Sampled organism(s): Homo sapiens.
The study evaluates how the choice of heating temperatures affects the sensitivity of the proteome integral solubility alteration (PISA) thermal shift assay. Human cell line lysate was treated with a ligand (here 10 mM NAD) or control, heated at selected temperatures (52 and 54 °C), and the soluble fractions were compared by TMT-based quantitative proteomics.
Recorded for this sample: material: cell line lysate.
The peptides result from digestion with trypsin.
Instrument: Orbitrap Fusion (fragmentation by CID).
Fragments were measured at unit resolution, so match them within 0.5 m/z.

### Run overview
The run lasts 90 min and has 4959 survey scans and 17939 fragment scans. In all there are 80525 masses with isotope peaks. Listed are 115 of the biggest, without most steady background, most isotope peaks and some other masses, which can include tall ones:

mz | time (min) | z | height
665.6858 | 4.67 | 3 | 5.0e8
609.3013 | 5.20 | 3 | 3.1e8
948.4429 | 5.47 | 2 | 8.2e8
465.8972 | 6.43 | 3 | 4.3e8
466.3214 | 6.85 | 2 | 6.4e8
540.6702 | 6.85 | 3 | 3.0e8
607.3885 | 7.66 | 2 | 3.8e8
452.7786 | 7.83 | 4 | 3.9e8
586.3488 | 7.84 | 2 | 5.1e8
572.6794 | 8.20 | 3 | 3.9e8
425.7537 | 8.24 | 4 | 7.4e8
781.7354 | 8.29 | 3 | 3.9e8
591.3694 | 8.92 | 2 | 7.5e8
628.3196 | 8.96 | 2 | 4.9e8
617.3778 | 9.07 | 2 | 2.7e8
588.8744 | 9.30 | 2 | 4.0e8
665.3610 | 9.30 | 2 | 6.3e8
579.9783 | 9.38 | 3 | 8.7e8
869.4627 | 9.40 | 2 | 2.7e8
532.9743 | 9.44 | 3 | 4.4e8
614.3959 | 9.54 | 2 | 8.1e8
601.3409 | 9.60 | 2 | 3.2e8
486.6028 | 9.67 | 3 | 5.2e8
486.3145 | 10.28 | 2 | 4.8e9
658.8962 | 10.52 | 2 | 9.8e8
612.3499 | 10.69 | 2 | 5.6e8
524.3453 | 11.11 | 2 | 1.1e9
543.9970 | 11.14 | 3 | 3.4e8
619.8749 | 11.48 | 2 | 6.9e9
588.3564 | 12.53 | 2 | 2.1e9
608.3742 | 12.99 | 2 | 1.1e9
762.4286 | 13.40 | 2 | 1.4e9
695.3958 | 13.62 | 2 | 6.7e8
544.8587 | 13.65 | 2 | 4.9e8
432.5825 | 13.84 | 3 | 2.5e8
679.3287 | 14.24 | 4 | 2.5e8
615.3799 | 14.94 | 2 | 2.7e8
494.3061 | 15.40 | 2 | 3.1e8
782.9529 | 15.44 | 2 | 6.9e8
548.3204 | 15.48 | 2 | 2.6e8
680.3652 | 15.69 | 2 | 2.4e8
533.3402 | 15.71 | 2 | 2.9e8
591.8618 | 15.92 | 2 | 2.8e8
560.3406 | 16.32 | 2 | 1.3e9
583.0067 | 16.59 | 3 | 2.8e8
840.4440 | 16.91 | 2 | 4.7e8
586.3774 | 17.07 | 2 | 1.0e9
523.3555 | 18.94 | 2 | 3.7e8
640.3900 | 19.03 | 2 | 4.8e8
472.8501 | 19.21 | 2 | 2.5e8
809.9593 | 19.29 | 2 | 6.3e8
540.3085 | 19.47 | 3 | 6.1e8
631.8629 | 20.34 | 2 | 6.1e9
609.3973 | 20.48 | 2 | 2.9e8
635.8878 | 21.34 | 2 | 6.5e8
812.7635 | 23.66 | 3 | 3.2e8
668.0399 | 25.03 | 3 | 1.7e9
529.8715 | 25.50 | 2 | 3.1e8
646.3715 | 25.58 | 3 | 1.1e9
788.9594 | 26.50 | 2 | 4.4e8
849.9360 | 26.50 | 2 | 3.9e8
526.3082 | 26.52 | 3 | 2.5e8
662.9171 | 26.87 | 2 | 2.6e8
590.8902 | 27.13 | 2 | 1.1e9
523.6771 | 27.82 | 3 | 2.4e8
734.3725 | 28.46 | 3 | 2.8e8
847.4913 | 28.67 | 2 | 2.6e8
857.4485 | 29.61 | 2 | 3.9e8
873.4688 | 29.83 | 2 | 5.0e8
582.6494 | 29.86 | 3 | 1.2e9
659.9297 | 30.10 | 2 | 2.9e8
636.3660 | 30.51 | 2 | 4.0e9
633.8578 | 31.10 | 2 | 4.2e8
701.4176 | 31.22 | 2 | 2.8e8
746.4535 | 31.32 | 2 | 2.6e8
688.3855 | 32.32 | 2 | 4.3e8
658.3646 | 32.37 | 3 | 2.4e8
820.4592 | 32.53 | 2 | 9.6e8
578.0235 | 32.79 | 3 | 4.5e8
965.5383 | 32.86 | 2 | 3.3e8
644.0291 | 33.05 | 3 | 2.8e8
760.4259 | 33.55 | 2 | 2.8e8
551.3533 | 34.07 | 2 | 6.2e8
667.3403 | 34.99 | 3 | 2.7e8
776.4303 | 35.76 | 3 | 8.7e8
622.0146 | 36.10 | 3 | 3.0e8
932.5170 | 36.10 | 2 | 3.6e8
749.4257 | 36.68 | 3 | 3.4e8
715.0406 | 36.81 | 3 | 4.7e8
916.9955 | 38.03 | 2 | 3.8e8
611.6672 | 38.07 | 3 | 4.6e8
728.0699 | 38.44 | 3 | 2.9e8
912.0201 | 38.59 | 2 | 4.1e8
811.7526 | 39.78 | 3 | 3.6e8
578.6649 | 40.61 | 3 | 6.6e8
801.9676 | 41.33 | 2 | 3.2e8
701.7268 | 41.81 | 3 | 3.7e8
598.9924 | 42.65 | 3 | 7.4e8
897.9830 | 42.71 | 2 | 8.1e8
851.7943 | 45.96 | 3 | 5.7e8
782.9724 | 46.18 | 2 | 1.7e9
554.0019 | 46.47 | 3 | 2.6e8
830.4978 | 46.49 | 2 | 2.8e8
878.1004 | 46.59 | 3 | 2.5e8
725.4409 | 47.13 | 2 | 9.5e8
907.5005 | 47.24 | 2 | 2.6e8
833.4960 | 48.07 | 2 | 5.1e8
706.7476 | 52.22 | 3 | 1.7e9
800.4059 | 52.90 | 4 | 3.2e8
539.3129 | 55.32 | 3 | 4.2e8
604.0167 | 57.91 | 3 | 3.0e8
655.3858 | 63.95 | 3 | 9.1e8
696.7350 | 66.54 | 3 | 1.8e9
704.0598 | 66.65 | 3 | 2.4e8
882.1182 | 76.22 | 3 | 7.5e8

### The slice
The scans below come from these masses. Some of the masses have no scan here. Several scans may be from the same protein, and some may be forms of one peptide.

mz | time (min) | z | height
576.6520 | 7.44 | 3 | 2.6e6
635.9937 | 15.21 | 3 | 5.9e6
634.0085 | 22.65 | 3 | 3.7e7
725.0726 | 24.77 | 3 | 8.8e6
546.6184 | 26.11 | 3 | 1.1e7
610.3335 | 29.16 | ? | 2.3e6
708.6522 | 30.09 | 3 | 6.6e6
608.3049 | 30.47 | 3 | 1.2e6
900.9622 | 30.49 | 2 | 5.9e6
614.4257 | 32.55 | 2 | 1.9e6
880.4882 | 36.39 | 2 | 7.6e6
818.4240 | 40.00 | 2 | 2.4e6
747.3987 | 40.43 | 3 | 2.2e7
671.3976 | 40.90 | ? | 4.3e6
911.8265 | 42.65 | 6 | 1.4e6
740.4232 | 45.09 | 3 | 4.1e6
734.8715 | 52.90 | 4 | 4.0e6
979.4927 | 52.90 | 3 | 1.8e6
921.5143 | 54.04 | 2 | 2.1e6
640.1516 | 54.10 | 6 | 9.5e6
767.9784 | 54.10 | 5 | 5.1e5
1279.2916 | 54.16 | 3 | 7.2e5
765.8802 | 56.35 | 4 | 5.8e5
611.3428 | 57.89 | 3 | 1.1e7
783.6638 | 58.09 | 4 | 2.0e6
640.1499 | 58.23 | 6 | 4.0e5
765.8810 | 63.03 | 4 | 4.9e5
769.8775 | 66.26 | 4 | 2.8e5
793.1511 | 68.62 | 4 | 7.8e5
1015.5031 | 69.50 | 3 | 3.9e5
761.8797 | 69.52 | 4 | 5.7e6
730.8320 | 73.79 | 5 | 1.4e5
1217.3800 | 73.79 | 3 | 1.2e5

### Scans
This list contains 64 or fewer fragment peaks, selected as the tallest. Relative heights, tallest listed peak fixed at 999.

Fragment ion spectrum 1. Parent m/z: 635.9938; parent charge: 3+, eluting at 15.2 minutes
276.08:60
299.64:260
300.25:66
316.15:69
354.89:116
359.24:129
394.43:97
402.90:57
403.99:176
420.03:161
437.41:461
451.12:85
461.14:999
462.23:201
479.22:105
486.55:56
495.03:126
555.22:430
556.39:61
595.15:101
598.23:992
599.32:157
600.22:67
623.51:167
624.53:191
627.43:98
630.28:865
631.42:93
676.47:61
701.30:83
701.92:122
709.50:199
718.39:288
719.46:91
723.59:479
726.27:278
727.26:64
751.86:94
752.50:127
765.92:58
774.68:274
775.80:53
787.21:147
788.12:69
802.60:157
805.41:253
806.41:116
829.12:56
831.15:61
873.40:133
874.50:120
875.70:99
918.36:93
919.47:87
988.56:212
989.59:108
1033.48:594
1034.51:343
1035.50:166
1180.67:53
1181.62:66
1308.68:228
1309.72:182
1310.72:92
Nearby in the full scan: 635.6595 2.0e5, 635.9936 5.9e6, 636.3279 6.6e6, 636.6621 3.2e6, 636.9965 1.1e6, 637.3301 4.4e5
Fragment ions: y5 = 461.14, y6 +H = 598.23, y6^2+ = 299.64, y7 +Q = 726.27, y8 +F = 873.40, y8^2+ = 437.41, y9^2+ +D = 495.03, y11^2+ +SL = 595.15, y12^2+ +Y = 676.47, y14^2+ +PV = 774.68, b1 +[TMT6plex]-E = 359.24, b3 +PV = 555.22, b4 +Y = 718.39, b5 +S = 805.41, b6 +L = 918.36, b7 +D = 1033.48, b8 +F = 1180.67, b9 +Q = 1308.68, b10^2+ +H = 723.59, b11^2+ +G = 751.86, b12^2+ +T = 802.60, prec-18^3+ = 630.28, y5 13C = 462.23, b3 13C = 556.39, y6 13C = 599.32, b4 13C = 719.46, y7 13C = 727.26, b5 13C = 806.41, b7 13C = 1034.51, b9 13C = 1309.72
What it could be:
  [TMT6plex]-EPVYSLDFQHGTAGR - 99%

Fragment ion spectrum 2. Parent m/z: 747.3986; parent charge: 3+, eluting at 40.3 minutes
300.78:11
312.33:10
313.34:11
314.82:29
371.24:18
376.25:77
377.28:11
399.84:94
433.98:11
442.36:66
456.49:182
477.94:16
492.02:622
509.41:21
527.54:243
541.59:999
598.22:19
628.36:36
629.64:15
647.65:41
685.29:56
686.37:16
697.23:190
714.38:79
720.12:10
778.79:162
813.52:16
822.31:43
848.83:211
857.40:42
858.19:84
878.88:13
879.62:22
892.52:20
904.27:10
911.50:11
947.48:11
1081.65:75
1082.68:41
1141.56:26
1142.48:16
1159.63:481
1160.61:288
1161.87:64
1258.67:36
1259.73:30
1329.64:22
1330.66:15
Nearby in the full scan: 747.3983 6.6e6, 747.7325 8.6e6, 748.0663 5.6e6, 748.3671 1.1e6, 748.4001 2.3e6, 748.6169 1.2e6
Fragment ions: y1 +K[TMT6plex] = 376.25, y2 +C[Trioxidation] = 527.54, y4 +SA = 685.29, y8 = 1159.63, y9 +V = 1258.67, y10 +A = 1329.64, b4 = 628.36, b4^2+ = 314.82, b6^2+ +IG = 399.84, b7^2+ +I = 456.49, b8^2+ +A = 492.02, b9 +V = 1081.65, b9^2+ = 541.59, b11^2+ +PD = 647.65, b12^2+ +V = 697.23, b13^2+ +Y = 778.79, b14^2+ +S = 822.31, b15^2+ +A = 857.40, y2-18 = 509.41, y8-18 = 1141.56, y1 13C = 377.28, y4 13C = 686.37, b9 13C = 1082.68, y8-18 13C = 1142.48, y8 13C = 1160.61, y9 13C = 1259.73, y10 13C = 1330.66
What it could be:
  [TMT6plex]-GFGHIGIAVPDVYSAC[Trioxidation]K[TMT6plex] - 90%

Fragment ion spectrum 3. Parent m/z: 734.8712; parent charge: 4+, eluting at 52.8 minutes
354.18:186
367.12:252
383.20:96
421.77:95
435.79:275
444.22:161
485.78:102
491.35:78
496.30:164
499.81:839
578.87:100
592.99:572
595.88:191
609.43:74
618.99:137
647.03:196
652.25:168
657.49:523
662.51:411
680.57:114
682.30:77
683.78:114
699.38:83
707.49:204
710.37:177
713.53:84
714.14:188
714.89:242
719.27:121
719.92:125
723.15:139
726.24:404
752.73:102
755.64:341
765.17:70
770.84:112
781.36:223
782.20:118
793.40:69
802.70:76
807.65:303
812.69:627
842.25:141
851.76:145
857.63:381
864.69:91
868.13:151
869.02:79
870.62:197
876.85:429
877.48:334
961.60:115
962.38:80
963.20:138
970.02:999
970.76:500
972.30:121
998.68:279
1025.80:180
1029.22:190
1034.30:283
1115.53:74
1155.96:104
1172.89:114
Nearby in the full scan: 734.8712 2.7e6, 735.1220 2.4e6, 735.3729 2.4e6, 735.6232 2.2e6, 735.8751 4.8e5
Fragment ions: y3 +AHR = 383.20, y4 +L = 496.30, y5 +I = 609.43, y6 +T = 710.37, y7 +A = 781.36, y11^2+ = 618.99, y12^2+ +S = 662.51, y13^2+ +W = 755.64, y14^2+ +N = 812.69, y15^2+ +E = 876.85, y16^2+ +W = 970.02, y17^2+ +Q = 1034.30, y18^2+ +Y = 1115.53, y19^2+ +N = 1172.89, y21^3+ +PE = 857.63, b1 +[TMT6plex]-H = 367.12, b4 +PEN = 707.49, b4^2+ = 354.18, b5 +Y = 870.62, b5^2+ = 435.79, b6 +Q = 998.68, b6^2+ = 499.81, b7^2+ +W = 592.99, b8^2+ +E = 657.49, b10^2+ +NW = 807.65, b13^2+ +SLE = 972.30, b14^2+ +N = 1029.22, y7 13C = 782.20
What it could be:
  [TMT6plex]-HPENYQWENWSLENVATILAHR - 99%

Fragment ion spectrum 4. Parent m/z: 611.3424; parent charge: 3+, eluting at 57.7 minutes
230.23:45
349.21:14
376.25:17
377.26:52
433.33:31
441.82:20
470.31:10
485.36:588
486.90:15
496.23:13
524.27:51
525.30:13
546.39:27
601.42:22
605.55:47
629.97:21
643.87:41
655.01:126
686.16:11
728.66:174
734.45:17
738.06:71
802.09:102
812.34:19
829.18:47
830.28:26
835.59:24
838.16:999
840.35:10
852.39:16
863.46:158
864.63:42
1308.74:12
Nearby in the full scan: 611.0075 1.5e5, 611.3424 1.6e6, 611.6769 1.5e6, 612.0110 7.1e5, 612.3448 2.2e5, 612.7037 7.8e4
Fragment ions: no ion series assigned
What it could be: none found

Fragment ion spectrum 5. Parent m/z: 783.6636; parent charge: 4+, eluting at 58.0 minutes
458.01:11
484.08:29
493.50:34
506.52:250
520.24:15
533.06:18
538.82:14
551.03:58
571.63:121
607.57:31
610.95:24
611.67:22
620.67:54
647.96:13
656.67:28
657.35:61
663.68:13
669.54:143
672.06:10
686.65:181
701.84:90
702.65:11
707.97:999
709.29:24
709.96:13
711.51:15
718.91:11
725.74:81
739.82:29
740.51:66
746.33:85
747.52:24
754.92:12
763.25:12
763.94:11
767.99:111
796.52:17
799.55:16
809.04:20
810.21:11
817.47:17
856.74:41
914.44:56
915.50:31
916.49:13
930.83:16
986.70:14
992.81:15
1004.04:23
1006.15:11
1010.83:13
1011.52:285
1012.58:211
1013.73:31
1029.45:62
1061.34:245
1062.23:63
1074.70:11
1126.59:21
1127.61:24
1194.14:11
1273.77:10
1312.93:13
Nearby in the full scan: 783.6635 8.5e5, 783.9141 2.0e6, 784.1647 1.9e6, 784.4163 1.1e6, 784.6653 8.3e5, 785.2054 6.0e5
Fragment ions: y6 = 746.33, y8 +PA = 914.44, y9 +P = 1011.52, y9^2+ = 506.52, y10 +D = 1126.59, b5^2+ = 493.50, b6^2+ +D = 551.03, b9^2+ +LVH = 725.74, b11^2+ +FD = 856.74, b11^3+ = 571.63, b13^3+ +FM[Oxidation] = 669.54, b14^2+ +D = 1061.34, b14^3+ = 707.97, b3-17 = 740.51, y12-18^2+ or b14-18^3+ = 701.84, y6 13C = 747.52, y8 13C = 915.50, y9 13C = 1012.58
What it could be:
  [TMT6plex]-K[TMT6plex]LGIDDLVHFDFM[Oxidation]DPPAPETLMR - 99%

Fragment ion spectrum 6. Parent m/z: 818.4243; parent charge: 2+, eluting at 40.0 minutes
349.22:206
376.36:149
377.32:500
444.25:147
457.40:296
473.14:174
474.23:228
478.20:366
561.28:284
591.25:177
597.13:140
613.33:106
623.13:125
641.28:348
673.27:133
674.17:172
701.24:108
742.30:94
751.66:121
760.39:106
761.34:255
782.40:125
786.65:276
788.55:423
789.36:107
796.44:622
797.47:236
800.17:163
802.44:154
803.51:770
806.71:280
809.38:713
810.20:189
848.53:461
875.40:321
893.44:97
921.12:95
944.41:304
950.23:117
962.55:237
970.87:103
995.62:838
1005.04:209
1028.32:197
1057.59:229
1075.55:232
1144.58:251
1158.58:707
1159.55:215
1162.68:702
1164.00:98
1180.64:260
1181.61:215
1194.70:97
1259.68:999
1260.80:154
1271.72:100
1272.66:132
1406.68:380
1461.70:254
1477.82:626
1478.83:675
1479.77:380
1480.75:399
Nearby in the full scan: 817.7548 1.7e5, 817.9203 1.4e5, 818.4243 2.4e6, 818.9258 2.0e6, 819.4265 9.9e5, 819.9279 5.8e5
Fragment ions: y4 = 474.23, y5 +S = 561.28, y6 +L = 674.17, y7 +S = 761.34, y8 +S = 848.53, y9 +F = 995.62, y10 +Y = 1158.58, y11 +T = 1259.68, b2 +[TMT6plex]-FT = 478.20, b3 +Y = 641.28, b4 +F = 788.55, b5 +S = 875.40, b6 +S = 962.55, b7 +L = 1075.55, b8 +S = 1162.68, b11 +PMA = 1461.70, b7-18 = 1057.59, b8-18 = 1144.58, a1 = 349.22, a3 = 613.33, a4 = 760.39, y3 or b1 = 377.32, prec-18^2+ = 809.38, b4 13C = 789.36, y10 13C = 1159.55, y11 13C = 1260.80
What it could be:
  [TMT6plex]-FTYFSSLSPMAR - 99%

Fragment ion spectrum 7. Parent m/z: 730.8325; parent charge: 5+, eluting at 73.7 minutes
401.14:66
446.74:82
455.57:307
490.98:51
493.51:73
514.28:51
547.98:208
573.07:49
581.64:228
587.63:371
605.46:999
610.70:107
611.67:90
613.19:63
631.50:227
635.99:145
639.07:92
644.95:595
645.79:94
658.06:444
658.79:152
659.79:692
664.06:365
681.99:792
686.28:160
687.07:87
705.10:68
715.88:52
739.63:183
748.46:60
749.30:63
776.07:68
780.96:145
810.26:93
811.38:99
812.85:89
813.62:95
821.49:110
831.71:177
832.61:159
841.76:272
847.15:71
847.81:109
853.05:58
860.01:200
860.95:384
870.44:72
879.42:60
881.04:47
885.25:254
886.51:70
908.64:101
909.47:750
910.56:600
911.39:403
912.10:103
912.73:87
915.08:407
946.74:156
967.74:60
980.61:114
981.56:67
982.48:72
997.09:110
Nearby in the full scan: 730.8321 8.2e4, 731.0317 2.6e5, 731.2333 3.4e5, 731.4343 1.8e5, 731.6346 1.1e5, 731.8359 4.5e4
Fragment ions: y3 +LIR = 401.14, y4 +I = 514.28, y8 = 909.47, y8^2+ = 455.57, y9 +A = 980.61, y15^2+ = 831.71, y16^2+ +G = 860.01, b1 +[TMT6plex]-K[TMT6plex] = 587.63, b3 +PE = 813.62, b9^2+ = 705.10, b10^2+ +S = 748.46, b4-18 = 908.64, y9 13C = 981.56
What it could be:
  [TMT6plex]-K[TMT6plex]PEIAQVIASYTATGPEQLTLAPGQLILIR - 90%

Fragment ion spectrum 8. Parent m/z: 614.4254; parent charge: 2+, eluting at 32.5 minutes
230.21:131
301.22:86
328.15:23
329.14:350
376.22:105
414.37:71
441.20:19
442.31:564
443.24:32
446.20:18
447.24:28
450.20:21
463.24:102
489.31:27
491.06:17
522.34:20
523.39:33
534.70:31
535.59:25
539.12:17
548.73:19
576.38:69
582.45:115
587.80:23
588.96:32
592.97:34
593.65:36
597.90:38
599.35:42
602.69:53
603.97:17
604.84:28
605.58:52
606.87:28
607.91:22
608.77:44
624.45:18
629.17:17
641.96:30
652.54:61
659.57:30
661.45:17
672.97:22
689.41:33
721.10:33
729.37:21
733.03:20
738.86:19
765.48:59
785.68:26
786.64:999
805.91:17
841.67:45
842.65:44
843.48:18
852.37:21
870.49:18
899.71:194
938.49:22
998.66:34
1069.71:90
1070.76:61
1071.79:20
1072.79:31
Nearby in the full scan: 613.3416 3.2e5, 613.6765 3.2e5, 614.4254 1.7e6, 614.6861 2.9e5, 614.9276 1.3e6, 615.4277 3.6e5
Fragment ions: y1 +K[TMT6plex] = 376.22, y2 +S = 463.24, y3 +I = 576.38, y4 +I = 689.41, y5 +P = 786.64, y6 +I = 899.71, b1 +[TMT6plex]-V = 329.14, b2 +I = 442.31, b4 +PI = 652.54, b5 +I = 765.48, a1 = 301.22, a2 = 414.37, b2 13C = 443.24
What it could be:
  [TMT6plex]-VIPIISK[TMT6plex] - 70%
  [TMT6plex]-VIPLISK[TMT6plex] - 20%
Leucine and isoleucine cannot be told apart here.

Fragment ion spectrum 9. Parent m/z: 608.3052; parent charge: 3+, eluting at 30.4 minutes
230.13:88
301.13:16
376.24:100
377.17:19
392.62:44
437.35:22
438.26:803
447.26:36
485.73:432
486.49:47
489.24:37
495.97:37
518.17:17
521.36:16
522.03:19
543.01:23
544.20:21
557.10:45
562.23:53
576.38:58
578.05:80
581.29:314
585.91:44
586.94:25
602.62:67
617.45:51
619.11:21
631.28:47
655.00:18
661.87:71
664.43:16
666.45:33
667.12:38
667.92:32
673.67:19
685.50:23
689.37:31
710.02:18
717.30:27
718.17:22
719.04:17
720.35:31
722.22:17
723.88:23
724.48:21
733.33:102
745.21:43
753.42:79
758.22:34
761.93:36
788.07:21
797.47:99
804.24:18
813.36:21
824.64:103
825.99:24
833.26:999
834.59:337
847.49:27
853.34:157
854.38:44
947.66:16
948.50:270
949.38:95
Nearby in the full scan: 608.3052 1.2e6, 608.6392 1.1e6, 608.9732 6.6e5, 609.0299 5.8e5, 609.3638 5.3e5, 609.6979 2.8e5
Fragment ions: y1 +K[TMT6plex] = 376.24, y2 +W = 562.23, y4 +MC[Carbamidomethyl] = 853.34, y9^2+ = 761.93, b3 +[TMT6plex]-AQQ = 557.10, b4 +Y = 720.35, b5 +L = 833.26, b6^2+ +D[Cation:Na] = 485.73, b8^2+ +MC[Carbamidomethyl] = 631.28, y1 13C = 377.17, y4 13C = 854.38
What it could be:
  [TMT6plex]-AQQYLDMC[Carbamidomethyl]WK[TMT6plex] and a sodium ion in place of a proton (+21.982 Da), position not fixed by the fragments - 90%

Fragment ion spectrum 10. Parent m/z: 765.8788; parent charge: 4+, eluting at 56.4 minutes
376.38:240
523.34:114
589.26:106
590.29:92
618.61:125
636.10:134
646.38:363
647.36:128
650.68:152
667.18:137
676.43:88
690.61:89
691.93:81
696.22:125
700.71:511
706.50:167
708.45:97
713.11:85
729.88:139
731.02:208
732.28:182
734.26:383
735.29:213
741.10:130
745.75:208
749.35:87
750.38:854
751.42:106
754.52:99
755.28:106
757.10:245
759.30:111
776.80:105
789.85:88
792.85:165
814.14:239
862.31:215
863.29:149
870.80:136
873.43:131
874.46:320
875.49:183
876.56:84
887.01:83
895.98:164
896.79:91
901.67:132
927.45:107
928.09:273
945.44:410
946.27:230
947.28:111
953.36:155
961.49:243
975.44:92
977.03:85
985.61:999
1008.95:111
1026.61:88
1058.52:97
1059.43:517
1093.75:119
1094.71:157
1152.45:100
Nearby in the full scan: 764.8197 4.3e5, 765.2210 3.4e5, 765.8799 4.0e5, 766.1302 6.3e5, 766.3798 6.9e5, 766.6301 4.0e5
Fragment ions: y5 = 734.26, y6 +Q = 862.31, y7 +I = 975.44, y16^2+ = 1058.52, b3 +[TMT6plex]-VME = 589.26, b4 +G = 646.38, b5 +L = 759.30, b6 +D = 874.46, b7 +A = 945.44, y14^2+ or b7-18 = 927.45, b4 13C = 647.36, y5 13C = 735.29, y6 13C = 863.29, b6 13C = 875.49, b7 13C = 946.27
What it could be:
  [TMT6plex]-VMEGLDAFDDLM[Oxidation]QHTHIQPWYLR - 90%

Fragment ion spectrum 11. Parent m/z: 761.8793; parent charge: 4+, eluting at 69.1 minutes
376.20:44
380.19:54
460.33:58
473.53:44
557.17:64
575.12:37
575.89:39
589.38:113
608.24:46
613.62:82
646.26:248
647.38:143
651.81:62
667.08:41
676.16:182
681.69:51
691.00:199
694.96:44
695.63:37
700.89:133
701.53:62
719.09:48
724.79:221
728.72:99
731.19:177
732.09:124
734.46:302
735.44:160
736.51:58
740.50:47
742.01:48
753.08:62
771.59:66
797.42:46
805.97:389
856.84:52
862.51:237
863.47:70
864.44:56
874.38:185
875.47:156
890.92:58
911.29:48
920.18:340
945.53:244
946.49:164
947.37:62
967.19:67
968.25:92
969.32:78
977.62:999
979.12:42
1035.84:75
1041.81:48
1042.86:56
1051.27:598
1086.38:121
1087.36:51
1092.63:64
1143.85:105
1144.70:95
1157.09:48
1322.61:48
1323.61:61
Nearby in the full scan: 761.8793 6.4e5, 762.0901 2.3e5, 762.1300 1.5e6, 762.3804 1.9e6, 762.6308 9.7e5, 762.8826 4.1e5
Compared with scan 10, this peptide measures about 16.00 Da lighter. The peaks in common include that scan's b3, b6, b7, y5 and y6.
Fragment ions: y5 = 734.46, y6 +Q = 862.51, y10^2+ = 676.16, y14^3+ = 613.62, y16^3+ +FD = 700.89, y17^2+ +A = 1086.38, y18^2+ +D = 1143.85, b2 +[TMT6plex]-VM = 460.33, b3 +E = 589.38, b6 +GLD = 874.38, b7 +A = 945.53, b8 +F = 1092.63, b10 +DD = 1322.61, b15^2+ = 967.19, b16^3+ +H = 691.00, b17^3+ +I = 728.72, y15-18^2+ = 968.25, y5 13C = 735.44, y6 13C = 863.47, b7 13C = 946.49
What it could be:
  [TMT6plex]-VMEGLDAFDDLMQHTHIQPWYLR - 99%

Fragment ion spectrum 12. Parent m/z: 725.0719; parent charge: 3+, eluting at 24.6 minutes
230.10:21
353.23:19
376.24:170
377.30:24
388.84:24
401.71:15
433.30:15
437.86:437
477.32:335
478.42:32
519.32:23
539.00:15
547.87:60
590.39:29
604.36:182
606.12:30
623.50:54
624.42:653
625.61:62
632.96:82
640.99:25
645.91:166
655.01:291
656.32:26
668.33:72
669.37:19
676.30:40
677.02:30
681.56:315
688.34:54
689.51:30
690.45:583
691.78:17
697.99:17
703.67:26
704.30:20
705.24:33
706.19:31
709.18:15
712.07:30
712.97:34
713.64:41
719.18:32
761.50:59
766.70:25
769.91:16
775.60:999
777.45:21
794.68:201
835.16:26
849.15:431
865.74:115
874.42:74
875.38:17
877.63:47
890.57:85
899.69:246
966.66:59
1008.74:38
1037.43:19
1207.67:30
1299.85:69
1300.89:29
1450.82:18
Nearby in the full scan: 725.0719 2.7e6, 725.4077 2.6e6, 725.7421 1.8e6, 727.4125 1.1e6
Fragment ions: y1 +K[TMT6plex] = 376.24, y2 +T = 477.32, y3 +F = 624.42, y5 +AV = 794.68, y6 +A = 865.74, y7 +T = 966.66, y10 +YGL = 1299.85, b6 = 874.42, b6^2+ = 437.86, b7^2+ +Y = 519.32, b8^2+ +G = 547.87, b9 +L = 1207.67, b9^2+ = 604.36, b10^2+ +T = 655.01, b11^2+ +A = 690.45, b12 +A = 1450.82, b13^2+ +V = 775.60, b14^2+ +F = 849.15, b15^2+ +T = 899.69, y5-17 = 777.45, b10-18^2+ = 645.91, b11-18^2+ = 681.56, b15-18^2+ = 890.57, prec-18^3+ = 719.18, y1 13C = 377.30, y2 13C = 478.42, y3 13C = 625.61, b6 13C = 875.38, y10 13C = 1300.89
What it could be:
  [TMT6plex]-RANSTDYGLTAAVFTK[TMT6plex] - 99%

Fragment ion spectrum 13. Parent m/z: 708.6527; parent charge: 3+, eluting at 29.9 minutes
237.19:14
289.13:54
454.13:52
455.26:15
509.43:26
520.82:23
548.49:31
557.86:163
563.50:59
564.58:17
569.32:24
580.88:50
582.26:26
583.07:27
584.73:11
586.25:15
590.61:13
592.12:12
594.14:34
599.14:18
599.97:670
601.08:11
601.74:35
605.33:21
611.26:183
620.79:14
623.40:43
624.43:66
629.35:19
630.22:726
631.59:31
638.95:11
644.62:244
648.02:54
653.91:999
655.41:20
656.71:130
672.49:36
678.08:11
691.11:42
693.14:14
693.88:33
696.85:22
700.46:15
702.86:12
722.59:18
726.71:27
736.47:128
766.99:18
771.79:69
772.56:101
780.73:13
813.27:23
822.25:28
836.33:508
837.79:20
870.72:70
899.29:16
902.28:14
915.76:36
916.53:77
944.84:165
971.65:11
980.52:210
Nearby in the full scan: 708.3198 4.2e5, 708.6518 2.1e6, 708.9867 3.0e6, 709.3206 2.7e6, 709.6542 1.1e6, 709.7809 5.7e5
Fragment ions: y4 = 454.13, y5 +Q = 582.26, y7 +C[Carbamidomethyl]A = 813.27, b6^2+ = 509.43, b7^2+ +F = 583.07, b8^2+ +F = 656.71, b9^2+ +C[Carbamidomethyl] = 736.47, b10^2+ +A = 771.79, b11^2+ +Q = 836.33, b11^3+ = 557.86, b12^3+ +C[Carbamidomethyl] = 611.26, b13^2+ +G = 944.84, b13^3+ = 630.22, b14^3+ +A = 653.91, y4 13C = 455.26
What it could be:
  [TMT6plex]-TWHPEHFFC[Carbamidomethyl]AQC[Carbamidomethyl]GAF - 99%

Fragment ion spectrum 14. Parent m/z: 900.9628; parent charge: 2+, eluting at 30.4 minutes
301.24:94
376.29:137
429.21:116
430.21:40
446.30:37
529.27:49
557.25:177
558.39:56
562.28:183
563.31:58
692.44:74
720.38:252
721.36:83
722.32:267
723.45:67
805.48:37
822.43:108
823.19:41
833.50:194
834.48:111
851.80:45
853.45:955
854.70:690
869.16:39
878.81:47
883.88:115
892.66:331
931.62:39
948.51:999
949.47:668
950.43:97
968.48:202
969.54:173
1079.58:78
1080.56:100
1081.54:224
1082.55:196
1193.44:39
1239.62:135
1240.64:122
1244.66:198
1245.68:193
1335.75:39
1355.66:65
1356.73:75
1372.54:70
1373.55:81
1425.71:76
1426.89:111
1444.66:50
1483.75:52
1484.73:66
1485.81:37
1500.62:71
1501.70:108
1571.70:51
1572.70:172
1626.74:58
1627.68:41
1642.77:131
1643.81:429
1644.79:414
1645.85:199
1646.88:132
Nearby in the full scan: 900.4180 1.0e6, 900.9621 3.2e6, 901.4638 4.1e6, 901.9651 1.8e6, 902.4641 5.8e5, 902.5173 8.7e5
Against scan 9, this peptide measures about 21.98 Da lighter. Recurring here: scan 9's b3, b4, b5, y1, y2 and y4.
Fragment ions: y1 +K[TMT6plex] = 376.29, y2 +W = 562.28, y3 +C[Carbamidomethyl] = 722.32, y4 +M = 853.45, y5 +D = 968.48, y6 +L = 1081.54, y7 +Y = 1244.66, y8 +Q = 1372.54, y9 +Q = 1500.62, b1 +[TMT6plex]-A = 301.24, b2 +Q = 429.21, b3 +Q = 557.25, b4 +Y = 720.38, b5 +L = 833.50, b6 +D = 948.51, b7 +M = 1079.58, b8 +C[Carbamidomethyl] = 1239.62, b9 +W = 1425.71, y8-17 = 1355.66, y9-17 = 1483.75, b6-17 = 931.62, a3 = 529.27, a4 = 692.44, a5 = 805.48, b2 13C = 430.21, b3 13C = 558.39, y2 13C = 563.31, b4 13C = 721.36, y3 13C = 723.45, b5 13C = 834.48, b6 13C = 949.47, b8 13C = 1240.64, y7 13C = 1245.68
What it could be:
  [TMT6plex]-AQQYLDMC[Carbamidomethyl]WK[TMT6plex] - 99%

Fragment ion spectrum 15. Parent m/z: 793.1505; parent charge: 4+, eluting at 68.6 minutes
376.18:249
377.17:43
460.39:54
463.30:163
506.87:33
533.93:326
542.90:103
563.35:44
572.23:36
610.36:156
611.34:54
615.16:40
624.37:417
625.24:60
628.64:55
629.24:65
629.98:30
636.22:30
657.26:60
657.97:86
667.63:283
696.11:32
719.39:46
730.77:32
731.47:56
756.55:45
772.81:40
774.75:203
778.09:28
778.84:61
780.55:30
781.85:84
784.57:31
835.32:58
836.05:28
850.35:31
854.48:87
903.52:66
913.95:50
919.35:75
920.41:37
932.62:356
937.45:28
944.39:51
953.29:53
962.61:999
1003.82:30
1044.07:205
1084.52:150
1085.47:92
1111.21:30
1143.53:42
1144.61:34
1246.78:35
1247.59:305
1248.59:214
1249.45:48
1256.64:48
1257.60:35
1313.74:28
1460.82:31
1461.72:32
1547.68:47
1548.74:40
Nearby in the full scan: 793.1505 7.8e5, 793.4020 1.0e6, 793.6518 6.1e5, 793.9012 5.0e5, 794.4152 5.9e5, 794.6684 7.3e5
Fragment ions: y1 +K[TMT6plex] = 376.18, y2 +S = 463.30, y3 +F = 610.36, y5 +IG = 780.55, b5 = 719.39, b6 +M = 850.35, b7 +S = 937.45, b8 +F = 1084.52, b8^2+ = 542.90, b9 +Y = 1247.59, b9^2+ = 624.37, b7-18 = 919.35, y1 13C = 377.17, y3 13C = 611.34, b7-18 13C = 920.41, b8 13C = 1085.47, b9 13C = 1248.59
What it could be:
  [TMT6plex]-SDESAMSFYPPSLNDASFTLIGFSK[TMT6plex] - 99%

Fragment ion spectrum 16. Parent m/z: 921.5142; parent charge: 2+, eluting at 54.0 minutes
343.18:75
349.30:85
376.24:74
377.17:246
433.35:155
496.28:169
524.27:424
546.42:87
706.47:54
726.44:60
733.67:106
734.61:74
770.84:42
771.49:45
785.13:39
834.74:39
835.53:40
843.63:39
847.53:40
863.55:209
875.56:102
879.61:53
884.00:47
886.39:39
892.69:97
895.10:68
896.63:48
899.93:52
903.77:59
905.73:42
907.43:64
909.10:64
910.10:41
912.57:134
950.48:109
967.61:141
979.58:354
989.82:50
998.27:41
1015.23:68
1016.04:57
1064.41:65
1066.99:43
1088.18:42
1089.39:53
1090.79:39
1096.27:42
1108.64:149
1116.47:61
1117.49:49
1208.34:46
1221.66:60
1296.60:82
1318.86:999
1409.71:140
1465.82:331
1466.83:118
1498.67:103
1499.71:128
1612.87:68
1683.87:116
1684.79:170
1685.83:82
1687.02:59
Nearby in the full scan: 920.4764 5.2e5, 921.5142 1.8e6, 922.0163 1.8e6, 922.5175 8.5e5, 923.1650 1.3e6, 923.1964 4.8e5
Fragment ions: y1 +K[TMT6plex] = 376.24, y2 +G = 433.35, y3 +I = 546.42, y5 +W[Dioxidation]Q = 892.69, y6 +S = 979.58, y7 +E = 1108.64, y8 +L = 1221.66, y9 +P = 1318.86, y10 +F = 1465.82, y10^2+ = 733.67, b1 +[TMT6plex]-F = 377.17, b2 +F = 524.27, b5 +PLE = 863.55, b6 +S = 950.48, b8 +W[Dioxidation]Q = 1296.60, b9 +I = 1409.71, y5-17 = 875.56, y7-18 = 1090.79, a1 = 349.30, a2 = 496.28, a4 = 706.47, a5 = 835.53, prec-18^2+ = 912.57
What it could be:
  [TMT6plex]-FFPLESW[Dioxidation]QIGK[TMT6plex] - 65%

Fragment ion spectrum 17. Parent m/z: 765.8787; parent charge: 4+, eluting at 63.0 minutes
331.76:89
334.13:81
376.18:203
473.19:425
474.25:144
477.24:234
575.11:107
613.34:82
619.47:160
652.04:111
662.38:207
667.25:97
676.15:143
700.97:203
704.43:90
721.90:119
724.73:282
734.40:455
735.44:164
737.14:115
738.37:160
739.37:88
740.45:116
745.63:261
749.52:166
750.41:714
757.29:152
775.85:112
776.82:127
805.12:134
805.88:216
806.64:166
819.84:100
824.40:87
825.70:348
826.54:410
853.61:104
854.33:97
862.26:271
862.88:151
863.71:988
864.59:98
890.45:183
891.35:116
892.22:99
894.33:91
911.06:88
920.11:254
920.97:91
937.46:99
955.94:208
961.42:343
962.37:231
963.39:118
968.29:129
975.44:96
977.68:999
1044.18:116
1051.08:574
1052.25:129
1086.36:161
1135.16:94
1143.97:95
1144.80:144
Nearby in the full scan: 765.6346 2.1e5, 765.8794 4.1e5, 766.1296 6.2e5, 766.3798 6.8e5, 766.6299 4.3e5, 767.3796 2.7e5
Against scan 11, this peptide measures about 16.00 Da heavier. Recurring here: scan 11's y5 and y17^2+. Moved by the same mass: that scan's b6 to 890.45, b7 to 961.42.
Fragment ions: y5 = 734.40, y12^2+ = 805.88, y17^2+ = 1086.36, b4 = 662.38, b6 +LD = 890.45, b7 +A = 961.42, y7 or b15^2+ = 975.44, y5 13C = 735.44, b6 13C = 891.35, b7 13C = 962.37
What it could be:
  [TMT6plex]-VM[Oxidation]EGLDAFDDLMQHTHIQPWYLR - 98%

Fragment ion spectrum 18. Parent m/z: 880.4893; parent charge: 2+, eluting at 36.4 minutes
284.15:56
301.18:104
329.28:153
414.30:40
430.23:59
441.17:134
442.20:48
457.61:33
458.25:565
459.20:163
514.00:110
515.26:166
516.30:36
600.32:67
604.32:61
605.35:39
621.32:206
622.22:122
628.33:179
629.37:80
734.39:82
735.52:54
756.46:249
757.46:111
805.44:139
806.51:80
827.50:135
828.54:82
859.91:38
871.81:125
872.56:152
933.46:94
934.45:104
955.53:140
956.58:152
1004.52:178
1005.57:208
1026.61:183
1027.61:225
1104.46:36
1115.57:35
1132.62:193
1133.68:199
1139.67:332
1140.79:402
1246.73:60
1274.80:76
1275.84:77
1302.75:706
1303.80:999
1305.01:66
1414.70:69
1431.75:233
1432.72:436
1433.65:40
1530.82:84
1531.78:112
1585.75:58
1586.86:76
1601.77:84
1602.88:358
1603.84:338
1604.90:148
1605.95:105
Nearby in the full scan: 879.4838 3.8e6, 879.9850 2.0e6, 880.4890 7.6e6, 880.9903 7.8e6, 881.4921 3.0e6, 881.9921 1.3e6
Fragment ions: y4 = 621.32, y5 +L = 734.39, y6 +A = 805.44, y7 +Q = 933.46, y8 +A = 1004.52, y9 +Q = 1132.62, y11 +GL = 1302.75, y12 +E = 1431.75, b1 +[TMT6plex]-V = 329.28, b3 +EG = 515.26, b4 +L = 628.33, b5 +Q = 756.46, b6 +A = 827.50, b7 +Q = 955.53, b8 +A = 1026.61, b9 +L = 1139.67, b12 +YPW = 1585.75, y4-17 = 604.32, y9-17 = 1115.57, y12-17 = 1414.70, a1 = 301.18, a2 = 430.23, a4 = 600.32, a10 = 1274.80, y3-17 or b2-17 = 441.17, y3 or b2 = 458.25, prec-18^2+ = 871.81, b3 13C = 516.30, b4 13C = 629.37, b5 13C = 757.46, y6 13C = 806.51, b6 13C = 828.54
What it could be:
  [TMT6plex]-VEGLQAQALYPWR - 99%

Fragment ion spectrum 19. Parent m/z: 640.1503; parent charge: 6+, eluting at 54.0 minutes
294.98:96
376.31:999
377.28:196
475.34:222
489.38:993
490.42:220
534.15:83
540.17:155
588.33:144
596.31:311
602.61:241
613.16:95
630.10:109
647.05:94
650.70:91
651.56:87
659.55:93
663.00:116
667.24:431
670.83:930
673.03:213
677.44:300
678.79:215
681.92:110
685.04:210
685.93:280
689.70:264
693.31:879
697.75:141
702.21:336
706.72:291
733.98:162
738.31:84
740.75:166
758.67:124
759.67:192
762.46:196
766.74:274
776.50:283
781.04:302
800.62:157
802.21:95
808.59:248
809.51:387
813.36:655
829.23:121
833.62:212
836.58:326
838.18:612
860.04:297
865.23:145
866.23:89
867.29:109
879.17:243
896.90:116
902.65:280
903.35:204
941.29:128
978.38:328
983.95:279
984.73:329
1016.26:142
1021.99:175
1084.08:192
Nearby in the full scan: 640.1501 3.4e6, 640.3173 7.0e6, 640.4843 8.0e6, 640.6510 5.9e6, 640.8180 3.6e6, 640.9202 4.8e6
Fragment ions: y1 +K[TMT6plex] = 376.31, y2 +I = 489.38, y3 +V = 588.33, b11^2+ = 809.51, b15^2+ = 1084.08, b4-18 = 762.46, b12^2+ or b21^3+ = 902.65, y1 13C = 377.28, y2 13C = 490.42
What it could be:
  [TMT6plex]-RQHEEPESFFTWFTDHSDAGADELGEVIK[TMT6plex] - 99%

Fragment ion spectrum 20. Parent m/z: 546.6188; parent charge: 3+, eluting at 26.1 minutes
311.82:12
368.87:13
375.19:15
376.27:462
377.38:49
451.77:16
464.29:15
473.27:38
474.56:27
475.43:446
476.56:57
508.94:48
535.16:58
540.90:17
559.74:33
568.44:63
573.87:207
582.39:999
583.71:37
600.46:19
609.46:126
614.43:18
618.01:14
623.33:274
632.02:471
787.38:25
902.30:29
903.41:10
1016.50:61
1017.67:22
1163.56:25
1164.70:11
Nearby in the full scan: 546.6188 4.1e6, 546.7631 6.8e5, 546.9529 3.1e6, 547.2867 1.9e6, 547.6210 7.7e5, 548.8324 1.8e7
Fragment ions: y1 +K[TMT6plex] = 376.27, y2 +V = 475.43, b2 +[TMT6plex]-FS = 464.29, b4 +C[Carbamidomethyl]Y = 787.38, b5 +D = 902.30, b6 +N = 1016.50, b6^2+ = 508.94, b7 +F = 1163.56, b7^2+ = 582.39, b8^2+ +V = 632.02, y2 13C = 476.56, b5 13C = 903.41, b6 13C = 1017.67, b7 13C = 1164.70
What it could be:
  [TMT6plex]-FSC[Carbamidomethyl]YDNFVK[TMT6plex] - 99%

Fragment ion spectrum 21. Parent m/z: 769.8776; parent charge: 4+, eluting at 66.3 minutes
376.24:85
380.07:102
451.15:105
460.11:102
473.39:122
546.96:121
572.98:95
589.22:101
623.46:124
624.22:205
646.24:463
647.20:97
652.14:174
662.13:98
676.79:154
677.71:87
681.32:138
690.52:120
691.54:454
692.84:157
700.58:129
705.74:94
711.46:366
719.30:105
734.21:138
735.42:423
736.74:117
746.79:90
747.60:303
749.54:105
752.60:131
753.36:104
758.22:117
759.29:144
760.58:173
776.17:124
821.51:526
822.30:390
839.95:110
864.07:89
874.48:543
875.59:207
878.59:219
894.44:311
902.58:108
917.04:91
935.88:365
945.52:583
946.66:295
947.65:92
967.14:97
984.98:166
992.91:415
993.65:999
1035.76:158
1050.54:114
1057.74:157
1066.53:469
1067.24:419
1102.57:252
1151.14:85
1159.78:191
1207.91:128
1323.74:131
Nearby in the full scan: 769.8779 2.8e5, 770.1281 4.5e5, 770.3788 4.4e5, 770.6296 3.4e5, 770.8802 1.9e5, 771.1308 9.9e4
Relative to scan 11, this peptide measures about 31.99 Da heavier. Recurring here: scan 11's b2, b3, b6, b7 and b15^2+. Shifted by that mass, divided by the ion's charge: that scan's y6 to 894.44, y14^3+ to 624.22, y16^3+ to 711.46, y18^2+ to 1159.78.
Fragment ions: y3 +YLR = 451.15, y6 +QPW[Dioxidation] = 894.44, y8^2+ +HI = 572.98, y9^2+ +T = 623.46, y12^2+ +MQH = 821.51, y14^2+ +DL = 935.88, y14^3+ = 624.22, y15^2+ +D = 992.91, y16^2+ +F = 1066.53, y16^3+ = 711.46, y17^3+ +A = 735.42, y18^2+ +D = 1159.78, b2 +[TMT6plex]-VM = 460.11, b3 +E = 589.22, b4 +G = 646.24, b5 +L = 759.29, b6 +D = 874.48, b7 +A = 945.52, b15^2+ = 967.14, b16^2+ +H = 1035.76, b4 13C = 647.20, b6 13C = 875.59, b7 13C = 946.66
What it could be:
  [TMT6plex]-VMEGLDAFDDLMQHTHIQPW[Dioxidation]YLR - 80%

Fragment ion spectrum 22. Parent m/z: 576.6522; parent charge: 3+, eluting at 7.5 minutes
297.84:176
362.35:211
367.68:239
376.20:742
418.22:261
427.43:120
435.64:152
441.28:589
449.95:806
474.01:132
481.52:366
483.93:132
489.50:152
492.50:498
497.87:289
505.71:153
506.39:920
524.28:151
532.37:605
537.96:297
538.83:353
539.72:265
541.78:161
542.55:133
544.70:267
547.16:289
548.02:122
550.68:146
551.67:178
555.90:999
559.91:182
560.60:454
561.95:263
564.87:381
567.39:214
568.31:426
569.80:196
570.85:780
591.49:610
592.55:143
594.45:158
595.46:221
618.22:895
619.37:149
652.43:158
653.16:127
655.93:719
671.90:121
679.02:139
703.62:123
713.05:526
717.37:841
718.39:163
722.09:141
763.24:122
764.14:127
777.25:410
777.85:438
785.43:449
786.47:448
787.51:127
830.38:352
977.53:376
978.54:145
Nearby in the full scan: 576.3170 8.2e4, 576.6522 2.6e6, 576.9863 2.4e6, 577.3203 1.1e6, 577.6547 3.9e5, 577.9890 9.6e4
Fragment ions: y3 +NER = 418.22, y4 +E = 547.16, y5 +A = 618.22, y6 +V = 717.37, y7 +L = 830.38, y8 +F = 977.53, y8^2+ = 489.50, y11^2+ +HVE = 671.90, b4^2+ = 376.20, b5^2+ +F = 449.95, b6^2+ +L = 506.39, b7^2+ +V = 555.90, b8^2+ +A = 591.49, b9^2+ +E = 655.93, b10^2+ +N = 713.05, b11^2+ +E = 777.85, a3 or y10-18^2+ = 594.45, prec-18^3+ = 570.85, y4 13C = 548.02, y5 13C = 619.37, y6 13C = 718.39, y8 13C = 978.54
What it could be:
  [TMT6plex]-RHVEFLVAENER - 99%

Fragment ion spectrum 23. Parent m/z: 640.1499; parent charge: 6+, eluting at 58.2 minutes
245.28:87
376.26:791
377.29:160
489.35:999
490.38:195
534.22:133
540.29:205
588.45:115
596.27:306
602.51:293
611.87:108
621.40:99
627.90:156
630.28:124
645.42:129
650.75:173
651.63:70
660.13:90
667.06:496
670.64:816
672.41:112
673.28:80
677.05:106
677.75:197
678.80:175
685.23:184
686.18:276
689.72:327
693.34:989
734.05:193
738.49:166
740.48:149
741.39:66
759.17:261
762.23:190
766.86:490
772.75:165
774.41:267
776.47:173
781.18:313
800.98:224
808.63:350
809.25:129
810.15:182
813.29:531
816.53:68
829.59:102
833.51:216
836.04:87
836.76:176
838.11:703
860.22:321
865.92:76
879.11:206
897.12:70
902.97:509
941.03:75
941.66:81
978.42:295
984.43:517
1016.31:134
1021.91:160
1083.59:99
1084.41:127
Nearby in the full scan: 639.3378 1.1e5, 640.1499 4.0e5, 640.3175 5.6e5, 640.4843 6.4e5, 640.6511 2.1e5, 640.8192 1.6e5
Same precursor as scan 19, but 4 min later. Shared peaks include scan 19's b15^2+, y1, y2 and y3.
Fragment ions: y1 +K[TMT6plex] = 376.26, y2 +I = 489.35, y2^2+ = 245.28, y3 +V = 588.45, y5 +GE = 774.41, y13^2+ = 766.86, y18^3+ = 740.48, b8^2+ = 611.87, b10^2+ +FF = 759.17, b15^2+ = 1084.41, b22^3+ = 941.03, y1 13C = 377.29, y2 13C = 490.38
What it could be:
  [TMT6plex]-RQHEEPESFFTWFTDHSDAGADELGEVIK[TMT6plex] - 98%

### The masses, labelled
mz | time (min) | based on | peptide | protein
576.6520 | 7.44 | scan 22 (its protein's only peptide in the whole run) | [TMT6plex]-RHVEFLVAENER | NRBF2 (rests on one peptide)
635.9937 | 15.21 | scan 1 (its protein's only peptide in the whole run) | [TMT6plex]-EPVYSLDFQHGTAGR | CHAF1B (rests on one peptide)
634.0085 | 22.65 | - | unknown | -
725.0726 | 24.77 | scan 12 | [TMT6plex]-RANSTDYGLTAAVFTK[TMT6plex] | ALDH1A3
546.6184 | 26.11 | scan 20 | [TMT6plex]-FSC[Carbamidomethyl]YDNFVK[TMT6plex] | C2orf69
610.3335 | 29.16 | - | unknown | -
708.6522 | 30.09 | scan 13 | [TMT6plex]-TWHPEHFFC[Carbamidomethyl]AQC[Carbamidomethyl]GAF | PXN
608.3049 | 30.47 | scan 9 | [TMT6plex]-AQQYLDMC[Carbamidomethyl]WK[TMT6plex] and a sodium ion in place of a proton (+21.982 Da), position not fixed by the fragments | FNBP1L
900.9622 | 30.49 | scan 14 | [TMT6plex]-AQQYLDMC[Carbamidomethyl]WK[TMT6plex] | FNBP1L
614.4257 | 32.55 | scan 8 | [TMT6plex]-VIPIISK[TMT6plex] (I or L uncertain) | FNBP1L (or a close relative)
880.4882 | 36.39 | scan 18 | [TMT6plex]-VEGLQAQALYPWR | ITSN1
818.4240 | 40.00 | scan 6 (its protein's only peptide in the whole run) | [TMT6plex]-FTYFSSLSPMAR | C1orf198 (rests on one peptide)
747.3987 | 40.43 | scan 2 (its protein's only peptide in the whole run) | [TMT6plex]-GFGHIGIAVPDVYSAC[Trioxidation]K[TMT6plex] | GLO1 (rests on one peptide)
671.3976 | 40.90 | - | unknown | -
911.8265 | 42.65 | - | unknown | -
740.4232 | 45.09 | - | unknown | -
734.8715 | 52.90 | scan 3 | [TMT6plex]-HPENYQWENWSLENVATILAHR | C2orf69
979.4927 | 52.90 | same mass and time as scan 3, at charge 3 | [TMT6plex]-HPENYQWENWSLENVATILAHR | C2orf69
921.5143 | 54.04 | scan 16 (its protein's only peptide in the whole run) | [TMT6plex]-FFPLESW[Dioxidation]QIGK[TMT6plex] (uncertain) | DDT, if the peptide is right (rests on one peptide)
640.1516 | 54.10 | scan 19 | [TMT6plex]-RQHEEPESFFTWFTDHSDAGADELGEVIK[TMT6plex] | SET
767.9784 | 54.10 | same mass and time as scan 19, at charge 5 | [TMT6plex]-RQHEEPESFFTWFTDHSDAGADELGEVIK[TMT6plex] | SET
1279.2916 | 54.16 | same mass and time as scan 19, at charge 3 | [TMT6plex]-RQHEEPESFFTWFTDHSDAGADELGEVIK[TMT6plex] | SET
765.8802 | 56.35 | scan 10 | [TMT6plex]-VMEGLDAFDDLM[Oxidation]QHTHIQPWYLR | PTGES2
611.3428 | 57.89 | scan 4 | unknown | -
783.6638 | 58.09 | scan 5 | [TMT6plex]-K[TMT6plex]LGIDDLVHFDFM[Oxidation]DPPAPETLMR | DHX15
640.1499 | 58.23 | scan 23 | [TMT6plex]-RQHEEPESFFTWFTDHSDAGADELGEVIK[TMT6plex] | SET
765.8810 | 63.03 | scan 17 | [TMT6plex]-VM[Oxidation]EGLDAFDDLMQHTHIQPWYLR | PTGES2
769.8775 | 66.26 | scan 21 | [TMT6plex]-VMEGLDAFDDLMQHTHIQPW[Dioxidation]YLR (uncertain) | PTGES2, if the peptide is right
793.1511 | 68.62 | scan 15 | [TMT6plex]-SDESAMSFYPPSLNDASFTLIGFSK[TMT6plex] | C2orf69
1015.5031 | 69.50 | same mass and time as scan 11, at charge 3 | [TMT6plex]-VMEGLDAFDDLMQHTHIQPWYLR | PTGES2
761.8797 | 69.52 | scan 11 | [TMT6plex]-VMEGLDAFDDLMQHTHIQPWYLR | PTGES2
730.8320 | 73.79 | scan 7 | [TMT6plex]-K[TMT6plex]PEIAQVIASYTATGPEQLTLAPGQLILIR | ITSN1
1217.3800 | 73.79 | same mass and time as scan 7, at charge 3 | [TMT6plex]-K[TMT6plex]PEIAQVIASYTATGPEQLTLAPGQLILIR | ITSN1

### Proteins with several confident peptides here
- Scans 3, 15 and 20: 3 peptides of Mitochondrial protein C2orf69 (C2orf69, Q8N8R5). These scans cover residues 120-141, 160-168 and 241-265 of its 385 residues.
- Scans 7 and 18: 2 peptides of Intersectin-1 (ITSN1, Q15811). These scans cover residues 913-925 and 1075-1104 of its 1721 residues.
- Scans 8, 9 and 14: 2 peptides of Formin-binding protein 1-like (FNBP1L, Q5T0N5). These scans cover residues 122-131 and 240-246 of its 605 residues. 1 of the peptides could also come from a close relative.